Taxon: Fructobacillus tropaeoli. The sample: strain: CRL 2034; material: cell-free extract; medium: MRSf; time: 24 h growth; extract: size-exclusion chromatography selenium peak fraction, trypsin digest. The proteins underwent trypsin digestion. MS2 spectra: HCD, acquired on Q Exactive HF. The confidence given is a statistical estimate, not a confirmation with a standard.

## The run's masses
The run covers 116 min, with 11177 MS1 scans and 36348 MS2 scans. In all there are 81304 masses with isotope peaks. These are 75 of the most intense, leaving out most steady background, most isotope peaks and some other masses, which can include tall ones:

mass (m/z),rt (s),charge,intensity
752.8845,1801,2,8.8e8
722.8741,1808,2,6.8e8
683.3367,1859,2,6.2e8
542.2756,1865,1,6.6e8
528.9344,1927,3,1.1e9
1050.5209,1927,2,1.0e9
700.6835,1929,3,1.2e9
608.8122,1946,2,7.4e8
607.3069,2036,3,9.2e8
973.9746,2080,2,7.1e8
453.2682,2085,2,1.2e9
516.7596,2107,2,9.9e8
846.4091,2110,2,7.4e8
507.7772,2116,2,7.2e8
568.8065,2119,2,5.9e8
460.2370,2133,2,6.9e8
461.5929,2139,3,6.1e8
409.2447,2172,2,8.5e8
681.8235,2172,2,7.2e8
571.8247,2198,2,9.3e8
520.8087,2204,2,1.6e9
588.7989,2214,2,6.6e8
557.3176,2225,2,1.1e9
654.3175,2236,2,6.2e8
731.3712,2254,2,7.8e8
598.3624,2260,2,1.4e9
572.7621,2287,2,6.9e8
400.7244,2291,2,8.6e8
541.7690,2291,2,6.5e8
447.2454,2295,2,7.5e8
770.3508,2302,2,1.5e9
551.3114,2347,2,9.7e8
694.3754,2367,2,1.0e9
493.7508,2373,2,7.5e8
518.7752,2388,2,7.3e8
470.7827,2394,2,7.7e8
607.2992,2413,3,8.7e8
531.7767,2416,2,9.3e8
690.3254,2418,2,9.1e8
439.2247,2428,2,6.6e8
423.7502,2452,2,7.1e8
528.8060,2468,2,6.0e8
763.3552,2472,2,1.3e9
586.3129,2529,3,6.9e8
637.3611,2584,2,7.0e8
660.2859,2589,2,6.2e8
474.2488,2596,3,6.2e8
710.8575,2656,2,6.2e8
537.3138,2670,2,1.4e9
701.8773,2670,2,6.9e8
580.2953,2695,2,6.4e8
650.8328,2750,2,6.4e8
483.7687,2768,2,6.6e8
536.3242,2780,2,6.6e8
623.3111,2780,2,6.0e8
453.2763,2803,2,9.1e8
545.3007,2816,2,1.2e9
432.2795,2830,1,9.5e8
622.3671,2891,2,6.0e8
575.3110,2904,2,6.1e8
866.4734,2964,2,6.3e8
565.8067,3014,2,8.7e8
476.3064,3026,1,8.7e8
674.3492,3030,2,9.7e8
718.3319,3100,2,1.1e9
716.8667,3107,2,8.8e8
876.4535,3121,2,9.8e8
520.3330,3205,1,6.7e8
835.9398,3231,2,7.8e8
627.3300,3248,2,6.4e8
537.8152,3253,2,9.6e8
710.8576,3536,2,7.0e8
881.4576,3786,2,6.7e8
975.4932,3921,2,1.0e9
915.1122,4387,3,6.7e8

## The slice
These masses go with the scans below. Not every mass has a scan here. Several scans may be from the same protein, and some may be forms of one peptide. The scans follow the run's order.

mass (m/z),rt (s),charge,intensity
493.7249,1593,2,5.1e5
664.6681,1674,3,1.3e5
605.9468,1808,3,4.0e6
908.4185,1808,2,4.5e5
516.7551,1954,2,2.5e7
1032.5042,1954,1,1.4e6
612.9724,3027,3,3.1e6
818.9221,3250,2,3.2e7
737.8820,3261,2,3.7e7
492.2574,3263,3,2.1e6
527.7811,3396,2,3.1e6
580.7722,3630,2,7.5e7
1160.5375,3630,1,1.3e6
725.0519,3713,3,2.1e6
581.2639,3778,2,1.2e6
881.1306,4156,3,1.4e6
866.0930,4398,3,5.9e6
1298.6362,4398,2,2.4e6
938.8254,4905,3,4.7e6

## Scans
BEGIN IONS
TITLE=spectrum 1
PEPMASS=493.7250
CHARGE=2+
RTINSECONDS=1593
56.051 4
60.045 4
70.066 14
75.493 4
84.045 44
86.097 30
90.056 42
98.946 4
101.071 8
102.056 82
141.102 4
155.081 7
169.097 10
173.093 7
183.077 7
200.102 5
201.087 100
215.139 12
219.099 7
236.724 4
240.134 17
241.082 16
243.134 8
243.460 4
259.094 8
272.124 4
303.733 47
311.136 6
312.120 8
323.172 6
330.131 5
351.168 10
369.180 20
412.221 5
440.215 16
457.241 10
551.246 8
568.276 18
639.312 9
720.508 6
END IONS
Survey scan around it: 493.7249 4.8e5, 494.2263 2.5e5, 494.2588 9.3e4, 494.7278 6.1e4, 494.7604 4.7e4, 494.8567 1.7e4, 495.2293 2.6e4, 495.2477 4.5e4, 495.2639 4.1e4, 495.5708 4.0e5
Annotation: none
Sequence: unidentified

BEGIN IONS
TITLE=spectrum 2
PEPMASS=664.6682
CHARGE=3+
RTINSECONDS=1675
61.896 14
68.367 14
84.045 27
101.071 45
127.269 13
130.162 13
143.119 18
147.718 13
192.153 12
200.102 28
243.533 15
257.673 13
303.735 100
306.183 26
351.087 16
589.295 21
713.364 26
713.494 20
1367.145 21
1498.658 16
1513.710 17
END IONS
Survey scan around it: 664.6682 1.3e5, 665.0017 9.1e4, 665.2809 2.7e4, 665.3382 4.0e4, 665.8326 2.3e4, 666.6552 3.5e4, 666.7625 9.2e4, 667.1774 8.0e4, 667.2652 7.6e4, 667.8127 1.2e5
Annotation: none
Sequence: unknown

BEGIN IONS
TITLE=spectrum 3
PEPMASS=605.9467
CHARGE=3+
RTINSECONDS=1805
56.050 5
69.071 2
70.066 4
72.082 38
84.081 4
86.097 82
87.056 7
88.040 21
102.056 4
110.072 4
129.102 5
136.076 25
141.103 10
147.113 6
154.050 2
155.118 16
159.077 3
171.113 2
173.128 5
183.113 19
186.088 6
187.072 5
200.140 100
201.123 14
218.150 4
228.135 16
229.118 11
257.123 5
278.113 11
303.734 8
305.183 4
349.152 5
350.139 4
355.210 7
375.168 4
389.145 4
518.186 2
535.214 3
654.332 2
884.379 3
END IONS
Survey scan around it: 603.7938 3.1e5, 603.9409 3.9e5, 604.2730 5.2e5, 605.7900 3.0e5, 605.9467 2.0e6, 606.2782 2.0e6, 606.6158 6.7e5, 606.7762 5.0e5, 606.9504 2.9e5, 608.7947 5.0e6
Annotation: {"y1+": 147.113, "y2+": 218.150, "y3+": 355.210, "y6+": 654.332, "y8+": 884.379, "b2+": 228.135, "y1-H2O+": 129.102, "y2-NH3+": 201.123, "a1+": 87.056, "a2+": 200.140, "int. GE-CO": 159.077, "int. IG": 171.113, "int. NA": 186.088, "int. GE": 187.072, "int. NAA": 257.123, "int. YN": 278.113, "int. YNA": 349.152, "V immonium": 72.082, "K-NH3 immonium": 84.081, "L/I immonium": 86.097, "D immonium": 88.040, "E immonium": 102.056, "H immonium": 110.072, "Y immonium": 136.076}
Sequence: NIGEYNAAVDDNNAHAK (prob. 90%)
Source protein: DNA segregation ATPase FtsK/SpoIIIE or related protein (FtsK) (R53137_KAKDMLNK_00552, A0ABN9YNW0)

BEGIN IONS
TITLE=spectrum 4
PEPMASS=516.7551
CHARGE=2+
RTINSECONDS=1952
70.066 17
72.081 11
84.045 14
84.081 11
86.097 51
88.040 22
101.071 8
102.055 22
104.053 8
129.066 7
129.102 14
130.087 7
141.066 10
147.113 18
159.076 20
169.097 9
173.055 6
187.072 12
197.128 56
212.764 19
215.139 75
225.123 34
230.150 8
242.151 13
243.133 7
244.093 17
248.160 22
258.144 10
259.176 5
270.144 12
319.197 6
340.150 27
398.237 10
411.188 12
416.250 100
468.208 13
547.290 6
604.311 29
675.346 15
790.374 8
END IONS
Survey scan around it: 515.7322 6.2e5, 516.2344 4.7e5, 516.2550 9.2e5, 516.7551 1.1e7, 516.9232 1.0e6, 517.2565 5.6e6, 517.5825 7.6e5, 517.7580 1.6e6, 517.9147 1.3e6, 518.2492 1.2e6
Annotation: {"y1+": 147.113, "y2+": 248.160, "y3+": 319.197, "y4+": 416.250, "y5+": 547.290, "y6+": 604.311, "y7+": 675.346, "y8+": 790.374, "b2+": 243.133, "y1-H2O+": 129.102, "y1-NH3+": 130.087, "y2-H2O+": 230.150, "y4-H2O+": 398.237, "b2-H2O+": 225.123, "b3-H2O+": 340.150, "b4-H2O+": 411.188, "b5-H2O+": 468.208, "a1+": 102.055, "a2+": 215.139, "int. AG-CO": 101.071, "int. AG": 129.066, "int. DA-CO": 159.076, "int. PA": 169.097, "int. DA": 187.072, "int. DAG": 244.093, "int. PAT": 270.144, "P immonium": 70.066, "E-H2O immonium": 84.045, "K-NH3 immonium": 84.081, "L/I immonium": 86.097, "D immonium": 88.040, "M immonium": 104.053}
Sequence: ELDAGMPATK (prob. 99%)
Source protein: DNA-directed RNA polymerase subunit omega (rpoZ, A0A3F3HFP7)

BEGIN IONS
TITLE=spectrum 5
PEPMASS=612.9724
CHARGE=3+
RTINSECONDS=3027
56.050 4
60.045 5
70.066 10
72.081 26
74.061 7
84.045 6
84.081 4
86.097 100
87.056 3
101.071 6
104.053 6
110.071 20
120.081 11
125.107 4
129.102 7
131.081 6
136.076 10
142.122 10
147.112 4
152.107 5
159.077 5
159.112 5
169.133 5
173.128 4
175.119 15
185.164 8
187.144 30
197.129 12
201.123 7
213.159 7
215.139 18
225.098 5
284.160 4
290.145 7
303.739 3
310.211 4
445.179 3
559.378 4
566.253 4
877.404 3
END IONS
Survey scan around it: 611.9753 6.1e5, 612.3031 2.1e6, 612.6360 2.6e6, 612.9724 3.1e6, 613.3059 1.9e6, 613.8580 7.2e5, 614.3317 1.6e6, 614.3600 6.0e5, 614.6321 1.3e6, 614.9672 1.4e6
Annotation: {"y1+": 147.112, "y1++": 74.061, "y5+": 559.378, "b2+": 159.077, "y1-H2O+": 129.102, "y4-NH3++": 215.139, "a1+": 60.045, "a2+": 131.081, "int. LS-CO": 173.128, "int. VL-CO": 185.164, "int. LS": 201.123, "int. VL": 213.159, "V immonium": 72.081, "E-H2O immonium": 84.045, "K-NH3 immonium": 84.081, "L/I immonium": 86.097, "Q immonium": 101.071, "M immonium": 104.053}
Sequence: SASAQEQDSSGMVLSIVK (prob. 60%) or something unlisted (prob. 40%)
Source protein: Phosphate-binding protein (R53137_KAKDMLNK_00406, A0ABM9MQ46), if the peptide is right

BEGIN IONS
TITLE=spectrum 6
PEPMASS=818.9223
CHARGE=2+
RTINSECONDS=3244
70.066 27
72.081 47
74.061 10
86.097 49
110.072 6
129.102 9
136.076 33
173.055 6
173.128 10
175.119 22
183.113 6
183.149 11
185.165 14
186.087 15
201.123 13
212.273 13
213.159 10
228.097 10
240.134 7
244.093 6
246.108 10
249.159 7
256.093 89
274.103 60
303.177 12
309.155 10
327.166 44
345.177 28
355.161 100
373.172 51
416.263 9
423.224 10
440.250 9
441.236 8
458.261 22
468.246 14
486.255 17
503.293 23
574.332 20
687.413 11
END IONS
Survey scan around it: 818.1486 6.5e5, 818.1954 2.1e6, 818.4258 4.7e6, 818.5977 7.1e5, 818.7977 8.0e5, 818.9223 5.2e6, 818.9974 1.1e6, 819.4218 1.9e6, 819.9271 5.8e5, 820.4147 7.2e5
Annotation: none
Sequence: unassigned

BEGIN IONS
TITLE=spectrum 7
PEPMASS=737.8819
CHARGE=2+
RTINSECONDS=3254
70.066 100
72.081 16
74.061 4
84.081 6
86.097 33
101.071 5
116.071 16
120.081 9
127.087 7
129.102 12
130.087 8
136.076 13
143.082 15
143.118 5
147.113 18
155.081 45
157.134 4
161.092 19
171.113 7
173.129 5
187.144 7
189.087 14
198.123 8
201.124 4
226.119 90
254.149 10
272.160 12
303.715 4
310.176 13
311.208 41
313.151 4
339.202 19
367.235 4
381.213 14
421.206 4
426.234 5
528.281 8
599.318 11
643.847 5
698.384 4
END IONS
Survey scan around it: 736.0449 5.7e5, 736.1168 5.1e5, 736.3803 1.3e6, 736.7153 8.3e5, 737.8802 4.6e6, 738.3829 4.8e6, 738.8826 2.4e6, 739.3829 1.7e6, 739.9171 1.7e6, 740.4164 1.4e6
Annotation: {"y1+": 147.113, "y2+": 310.176, "y3+": 381.213, "y4+": 528.281, "y5+": 599.318, "y6+": 698.384, "y12++": 643.847, "b2+": 189.087, "y1-H2O+": 129.102, "y1-NH3+": 130.087, "a2+": 161.092, "int. PG-CO": 127.087, "int. VA-CO": 143.118, "int. PG": 155.081, "int. VA": 171.113, "int. IS-CO": 173.129, "int. IS": 201.124, "int. PGA": 226.119, "int. AIS-H2O": 254.149, "int. AIS": 272.160, "int. PGAI": 339.202, "int. SYVA": 421.206, "int. PGAIS": 426.234, "P immonium": 70.066, "V immonium": 72.081, "T immonium": 74.061, "K-NH3 immonium": 84.081, "L/I immonium": 86.097, "F immonium": 120.081, "Y immonium": 136.076}
Sequence: STPGAISYVAFAYK (prob. 99%)
Source protein: Phosphate-binding protein (R53137_KAKDMLNK_00406, A0ABM9MQ46)

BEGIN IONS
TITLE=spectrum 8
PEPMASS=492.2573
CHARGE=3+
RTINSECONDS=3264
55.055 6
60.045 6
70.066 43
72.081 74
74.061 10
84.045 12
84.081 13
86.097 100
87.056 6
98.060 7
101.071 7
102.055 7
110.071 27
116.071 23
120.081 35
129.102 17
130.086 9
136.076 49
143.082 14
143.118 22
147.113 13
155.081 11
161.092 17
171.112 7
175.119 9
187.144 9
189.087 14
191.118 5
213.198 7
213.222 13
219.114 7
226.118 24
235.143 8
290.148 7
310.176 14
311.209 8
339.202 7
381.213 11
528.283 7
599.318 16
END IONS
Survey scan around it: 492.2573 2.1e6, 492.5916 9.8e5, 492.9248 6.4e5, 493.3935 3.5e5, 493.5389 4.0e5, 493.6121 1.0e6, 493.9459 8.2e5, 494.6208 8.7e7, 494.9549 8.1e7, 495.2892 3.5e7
Same neutral mass as scan 7, in a different charge state and at about the same time. Recurring here: that scan's b2+, y1+, y2+, y3+, y4+ and y5+.
Annotation: {"y1+": 147.113, "y1++": 74.061, "y2+": 310.176, "y3+": 381.213, "y4+": 528.283, "y5+": 599.318, "b2+": 189.087, "y1-H2O+": 129.102, "y1-NH3+": 130.086, "a1+": 60.045, "a2+": 161.092, "int. VA-CO": 143.118, "int. PG": 155.081, "int. VA": 171.112, "int. AF-CO": 191.118, "int. AF": 219.114, "int. PGA": 226.118, "int. AFA": 290.148, "int. PGAI": 339.202, "P immonium": 70.066, "V immonium": 72.081, "K-NH3 immonium": 84.081, "L/I immonium": 86.097, "F immonium": 120.081, "Y immonium": 136.076}
Sequence: STPGAISYVAFAYK (prob. 90%)
Source protein: Phosphate-binding protein (R53137_KAKDMLNK_00406, A0ABM9MQ46)

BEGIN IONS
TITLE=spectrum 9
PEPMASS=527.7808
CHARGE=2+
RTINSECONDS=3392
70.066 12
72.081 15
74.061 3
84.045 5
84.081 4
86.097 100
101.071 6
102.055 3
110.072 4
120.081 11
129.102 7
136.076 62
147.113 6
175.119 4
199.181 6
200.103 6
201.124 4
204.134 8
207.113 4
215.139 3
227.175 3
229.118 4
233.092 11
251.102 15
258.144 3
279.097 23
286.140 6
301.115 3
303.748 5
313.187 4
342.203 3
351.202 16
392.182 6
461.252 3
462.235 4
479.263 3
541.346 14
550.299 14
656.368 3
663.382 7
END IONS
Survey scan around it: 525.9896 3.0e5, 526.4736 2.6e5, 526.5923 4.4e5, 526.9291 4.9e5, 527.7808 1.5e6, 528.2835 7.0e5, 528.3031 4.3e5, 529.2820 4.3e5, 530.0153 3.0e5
Annotation: {"y1+": 147.113, "y2+": 204.134, "y3+": 351.202, "y4+": 479.263, "y5+": 550.299, "y6+": 663.382, "b2+": 279.097, "b3+": 392.182, "y1-H2O+": 129.102, "y4-H2O+": 461.252, "y4-NH3+": 462.235, "a2+": 251.102, "int. LL-CO": 199.181, "int. AQ": 200.103, "int. DL-CO": 201.124, "int. LL": 227.175, "int. DL": 229.118, "int. LAQ": 313.187, "int. DLL": 342.203, "Q-NH3 immonium": 84.045, "K-NH3 immonium": 84.081, "L/I immonium": 86.097, "Q immonium": 101.071, "F immonium": 120.081, "Y immonium": 136.076}
Sequence: YDLLAQFGK (prob. 99%)
Source protein: DNA segregation ATPase FtsK/SpoIIIE or related protein (FtsK) (R53137_KAKDMLNK_00552, A0ABN9YNW0)

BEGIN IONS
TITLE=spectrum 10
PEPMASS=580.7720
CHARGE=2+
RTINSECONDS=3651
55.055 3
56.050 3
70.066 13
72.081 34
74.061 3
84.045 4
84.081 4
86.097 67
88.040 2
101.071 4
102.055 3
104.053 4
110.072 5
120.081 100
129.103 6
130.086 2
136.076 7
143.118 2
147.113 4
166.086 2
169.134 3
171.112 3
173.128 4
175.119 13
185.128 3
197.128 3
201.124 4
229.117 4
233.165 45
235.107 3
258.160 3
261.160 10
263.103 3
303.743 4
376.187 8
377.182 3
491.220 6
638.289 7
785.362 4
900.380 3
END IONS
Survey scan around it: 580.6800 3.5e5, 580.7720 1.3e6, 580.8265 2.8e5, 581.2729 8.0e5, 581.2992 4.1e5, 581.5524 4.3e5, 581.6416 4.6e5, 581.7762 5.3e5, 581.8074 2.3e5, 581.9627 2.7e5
Annotation: {"y1+": 175.119, "y3+": 377.182, "y4+": 491.220, "y5+": 638.289, "y6+": 785.362, "y7+": 900.380, "b2+": 261.160, "b3+": 376.187, "a2+": 233.165, "int. LD-CO": 201.124, "int. LD": 229.117, "int. DF-CO": 235.107, "int. DF": 263.103, "L/I immonium": 86.097, "D immonium": 88.040, "F immonium": 120.081}
Sequence: FLDFFNSDR (prob. 99%)
Source protein: Phosphate-binding protein (R53137_KAKDMLNK_00406, A0ABM9MQ46)

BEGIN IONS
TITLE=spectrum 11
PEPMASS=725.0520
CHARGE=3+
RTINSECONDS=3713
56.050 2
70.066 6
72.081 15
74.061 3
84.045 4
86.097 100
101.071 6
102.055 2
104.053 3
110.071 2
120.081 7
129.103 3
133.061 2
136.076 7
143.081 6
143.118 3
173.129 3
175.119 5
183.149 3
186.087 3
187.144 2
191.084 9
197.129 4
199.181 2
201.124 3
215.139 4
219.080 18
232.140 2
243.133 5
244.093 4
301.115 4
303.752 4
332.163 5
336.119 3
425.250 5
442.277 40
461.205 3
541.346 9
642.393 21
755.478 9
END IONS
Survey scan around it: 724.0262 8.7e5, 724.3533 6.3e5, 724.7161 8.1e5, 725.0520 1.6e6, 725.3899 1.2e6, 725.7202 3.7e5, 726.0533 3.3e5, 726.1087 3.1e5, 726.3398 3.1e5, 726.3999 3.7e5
Annotation: {"y1+": 175.119, "y2+": 232.140, "y4+": 442.277, "y5+": 541.346, "y6+": 642.393, "y7+": 755.478, "b2+": 219.080, "b3+": 332.163, "b4+": 461.205, "y4-NH3+": 425.250, "a2+": 191.084, "int. TV-CO": 173.129, "int. QG": 186.087, "int. TI-CO": 187.144, "int. VP": 197.129, "int. TV": 201.124, "int. TI": 215.139, "int. IE": 243.133, "int. DQ": 244.093, "int. DQG": 301.115, "P immonium": 70.066, "V immonium": 72.081, "T immonium": 74.061, "E-H2O immonium": 84.045, "L/I immonium": 86.097, "Q immonium": 101.071, "E immonium": 102.055, "M immonium": 104.053}
Sequence: SMIEQSNTIDQGLLTVPLGR via the M+1 peak (prob. 45%) or SMIEQSNTLDQGLLTVPLGR via the M+1 peak (prob. 45%)
Source protein: DNA segregation ATPase FtsK/SpoIIIE or related protein (FtsK) (R53137_KAKDMLNK_00552, A0ABN9YNW0)

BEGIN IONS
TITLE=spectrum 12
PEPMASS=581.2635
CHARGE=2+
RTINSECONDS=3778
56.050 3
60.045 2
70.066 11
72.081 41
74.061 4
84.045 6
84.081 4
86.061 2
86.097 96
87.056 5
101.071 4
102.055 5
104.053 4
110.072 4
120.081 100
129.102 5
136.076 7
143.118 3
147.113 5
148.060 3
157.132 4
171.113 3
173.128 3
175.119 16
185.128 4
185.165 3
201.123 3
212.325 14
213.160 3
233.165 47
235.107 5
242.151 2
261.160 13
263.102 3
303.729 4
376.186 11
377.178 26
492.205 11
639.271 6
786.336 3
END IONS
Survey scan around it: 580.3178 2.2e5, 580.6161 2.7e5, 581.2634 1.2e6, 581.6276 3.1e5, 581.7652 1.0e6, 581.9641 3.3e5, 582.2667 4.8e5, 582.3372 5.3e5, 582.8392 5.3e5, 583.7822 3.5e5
Compared with scan 10, the neutral mass is about 0.98 Da heavier. Recurring here: scan 10's b2+, b3+, y1+ and y3+. Shifted by that mass: scan 10's y4+ to 492.205, y5+ to 639.271, y6+ to 786.336.
Annotation: {"y1+": 175.119, "y3+": 377.178, "y4+": 492.205, "y5+": 639.271, "y6+": 786.336, "b2+": 261.160, "b3+": 376.186, "a2+": 233.165, "int. DF-CO": 235.107, "int. DF": 263.102, "S immonium": 60.045, "L/I immonium": 86.097, "F immonium": 120.081}
Sequence: FLDFFN(+0.98)SDR (prob. 99%)
Source protein: Phosphate-binding protein (R53137_KAKDMLNK_00406, A0ABM9MQ46)

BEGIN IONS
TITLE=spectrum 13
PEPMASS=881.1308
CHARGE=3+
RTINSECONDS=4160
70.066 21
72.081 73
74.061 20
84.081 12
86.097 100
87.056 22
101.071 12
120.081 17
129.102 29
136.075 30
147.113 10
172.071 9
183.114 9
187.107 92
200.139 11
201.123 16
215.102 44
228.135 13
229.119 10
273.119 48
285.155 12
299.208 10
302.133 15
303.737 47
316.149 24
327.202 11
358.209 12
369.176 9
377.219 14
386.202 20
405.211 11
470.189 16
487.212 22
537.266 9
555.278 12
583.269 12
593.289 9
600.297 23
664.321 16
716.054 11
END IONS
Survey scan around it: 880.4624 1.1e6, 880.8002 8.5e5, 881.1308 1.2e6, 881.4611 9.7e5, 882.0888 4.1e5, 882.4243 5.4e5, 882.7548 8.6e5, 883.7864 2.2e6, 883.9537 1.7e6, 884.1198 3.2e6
Annotation: {"y1+": 147.113, "y1++": 74.061, "y7+": 593.289, "y8+": 664.321, "b2+": 215.102, "b3+": 316.149, "b5+": 487.212, "b6+": 600.297, "y1-H2O+": 129.102, "b5-NH3+": 470.189, "b6-NH3+": 583.269, "a2+": 187.107, "int. GN": 172.071, "int. VT-H2O": 183.114, "int. NI-CO": 200.139, "int. VT": 201.123, "int. NI": 228.135, "int. DL": 229.119, "int. TGN": 273.119, "int. GNI": 285.155, "int. SVD": 302.133, "int. NIV": 327.202, "int. TGNI": 386.202, "P immonium": 70.066, "V immonium": 72.081, "K-NH3 immonium": 84.081, "L/I immonium": 86.097, "N immonium": 87.056}
Sequence: DVTGNIVSVDLSAMPHLLIAGSTGSGK via the M+2 peak (prob. 90%)
Source protein: DNA segregation ATPase FtsK/SpoIIIE or related protein (FtsK) (R53137_KAKDMLNK_00552, A0ABN9YNW0)

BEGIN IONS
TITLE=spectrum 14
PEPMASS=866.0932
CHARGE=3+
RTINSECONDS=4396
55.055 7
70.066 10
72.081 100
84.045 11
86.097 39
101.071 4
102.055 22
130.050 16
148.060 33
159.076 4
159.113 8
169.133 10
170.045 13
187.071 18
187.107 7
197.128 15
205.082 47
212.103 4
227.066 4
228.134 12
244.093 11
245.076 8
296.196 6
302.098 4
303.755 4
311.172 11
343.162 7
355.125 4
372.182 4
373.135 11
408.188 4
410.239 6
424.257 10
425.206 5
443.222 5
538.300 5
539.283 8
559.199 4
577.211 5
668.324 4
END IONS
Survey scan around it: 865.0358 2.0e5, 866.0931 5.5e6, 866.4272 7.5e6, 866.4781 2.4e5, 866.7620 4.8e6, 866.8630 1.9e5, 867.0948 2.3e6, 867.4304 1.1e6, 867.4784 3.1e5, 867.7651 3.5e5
Annotation: {"y1+": 148.060, "y2+": 205.082, "y5+": 577.211, "b2+": 187.107, "b5+": 443.222, "y1-H2O+": 130.050, "y2-H2O+": 187.071, "y5-H2O+": 559.199, "b6-H2O+": 538.300, "b6-NH3+": 539.283, "b7-NH3+": 668.324, "a2+": 159.113, "int. PV-CO": 169.133, "int. PV": 197.128, "int. NP": 212.103, "int. DE-H2O": 227.066, "int. IN": 228.134, "int. QD": 244.093, "int. DE": 245.076, "int. PVV": 296.196, "int. DEG": 302.098, "int. NPV": 311.172, "int. VQD": 343.162, "int. QDE-H2O": 355.125, "int. QDE": 373.135, "int. NPVV": 410.239, "int. VINP": 424.257, "P immonium": 70.066, "V immonium": 72.081, "E-H2O immonium": 84.045, "L/I immonium": 86.097, "Q immonium": 101.071, "E immonium": 102.055}
Sequence: SVGQALEEIEAGDVVINPVVQDEGE (prob. 90%)
Source protein: DNA-directed RNA polymerase subunit omega (rpoZ, A0A3F3HFP7)

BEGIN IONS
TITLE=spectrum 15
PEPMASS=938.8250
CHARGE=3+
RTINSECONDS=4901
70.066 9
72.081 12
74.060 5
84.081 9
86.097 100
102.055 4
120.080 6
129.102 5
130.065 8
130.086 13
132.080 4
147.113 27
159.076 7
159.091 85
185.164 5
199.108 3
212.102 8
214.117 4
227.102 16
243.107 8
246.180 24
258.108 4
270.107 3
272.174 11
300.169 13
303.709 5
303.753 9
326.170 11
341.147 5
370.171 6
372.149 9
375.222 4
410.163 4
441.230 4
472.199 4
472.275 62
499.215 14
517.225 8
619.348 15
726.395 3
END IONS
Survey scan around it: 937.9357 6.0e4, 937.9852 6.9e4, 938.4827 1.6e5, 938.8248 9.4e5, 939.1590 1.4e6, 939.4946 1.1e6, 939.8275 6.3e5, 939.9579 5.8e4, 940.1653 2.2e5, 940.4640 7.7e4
Annotation: none
Sequence: not identified

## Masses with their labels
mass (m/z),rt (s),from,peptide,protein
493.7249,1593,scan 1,unassigned,-
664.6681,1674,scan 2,unassigned,-
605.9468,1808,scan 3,NIGEYNAAVDDNNAHAK,DNA segregation ATPase FtsK/SpoIIIE or related protein (FtsK) (A0ABN9YNW0)
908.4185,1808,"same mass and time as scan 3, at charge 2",NIGEYNAAVDDNNAHAK,DNA segregation ATPase FtsK/SpoIIIE or related protein (FtsK) (A0ABN9YNW0)
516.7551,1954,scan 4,ELDAGMPATK,rpoZ
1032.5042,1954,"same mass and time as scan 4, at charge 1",ELDAGMPATK,rpoZ
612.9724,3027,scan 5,SASAQEQDSSGMVLSIVK (uncertain),"Phosphate-binding protein (A0ABM9MQ46), if the peptide is right"
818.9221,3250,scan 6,unassigned,-
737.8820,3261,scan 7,STPGAISYVAFAYK,Phosphate-binding protein (A0ABM9MQ46)
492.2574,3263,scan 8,STPGAISYVAFAYK,Phosphate-binding protein (A0ABM9MQ46)
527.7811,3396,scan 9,YDLLAQFGK,DNA segregation ATPase FtsK/SpoIIIE or related protein (FtsK) (A0ABN9YNW0)
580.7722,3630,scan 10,FLDFFNSDR,Phosphate-binding protein (A0ABM9MQ46)
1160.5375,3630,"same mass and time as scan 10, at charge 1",FLDFFNSDR,Phosphate-binding protein (A0ABM9MQ46)
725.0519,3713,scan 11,SMIEQSNTIDQGLLTVPLGR via the M+1 peak (I or L uncertain),DNA segregation ATPase FtsK/SpoIIIE or related protein (FtsK) (A0ABN9YNW0)
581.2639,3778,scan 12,FLDFFN(+0.98)SDR,Phosphate-binding protein (A0ABM9MQ46)
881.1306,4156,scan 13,DVTGNIVSVDLSAMPHLLIAGSTGSGK via the M+2 peak,DNA segregation ATPase FtsK/SpoIIIE or related protein (FtsK) (A0ABN9YNW0)
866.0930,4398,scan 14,SVGQALEEIEAGDVVINPVVQDEGE,rpoZ
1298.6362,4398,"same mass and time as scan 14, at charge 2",SVGQALEEIEAGDVVINPVVQDEGE,rpoZ
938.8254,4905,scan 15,unassigned,-

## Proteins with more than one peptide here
- Scans 3, 9, 11 and 13: 4 peptides of DNA segregation ATPase FtsK/SpoIIIE or related protein (FtsK) (R53137_KAKDMLNK_00552, A0ABN9YNW0). These scans cover residues 430-476, 543-551 and 553-569 of its 795 residues.
- Scans 4 and 14: 2 peptides of DNA-directed RNA polymerase subunit omega (rpoZ, A0A3F3HFP7). These scans cover residues 30-39 and 47-71 of its 71 residues.
- Scans 7, 8, 10 and 12: 2 peptides of Phosphate-binding protein (R53137_KAKDMLNK_00406, A0ABM9MQ46). These scans cover residues 197-210 and 255-263 of its 296 residues. Scan 5 may belong here too.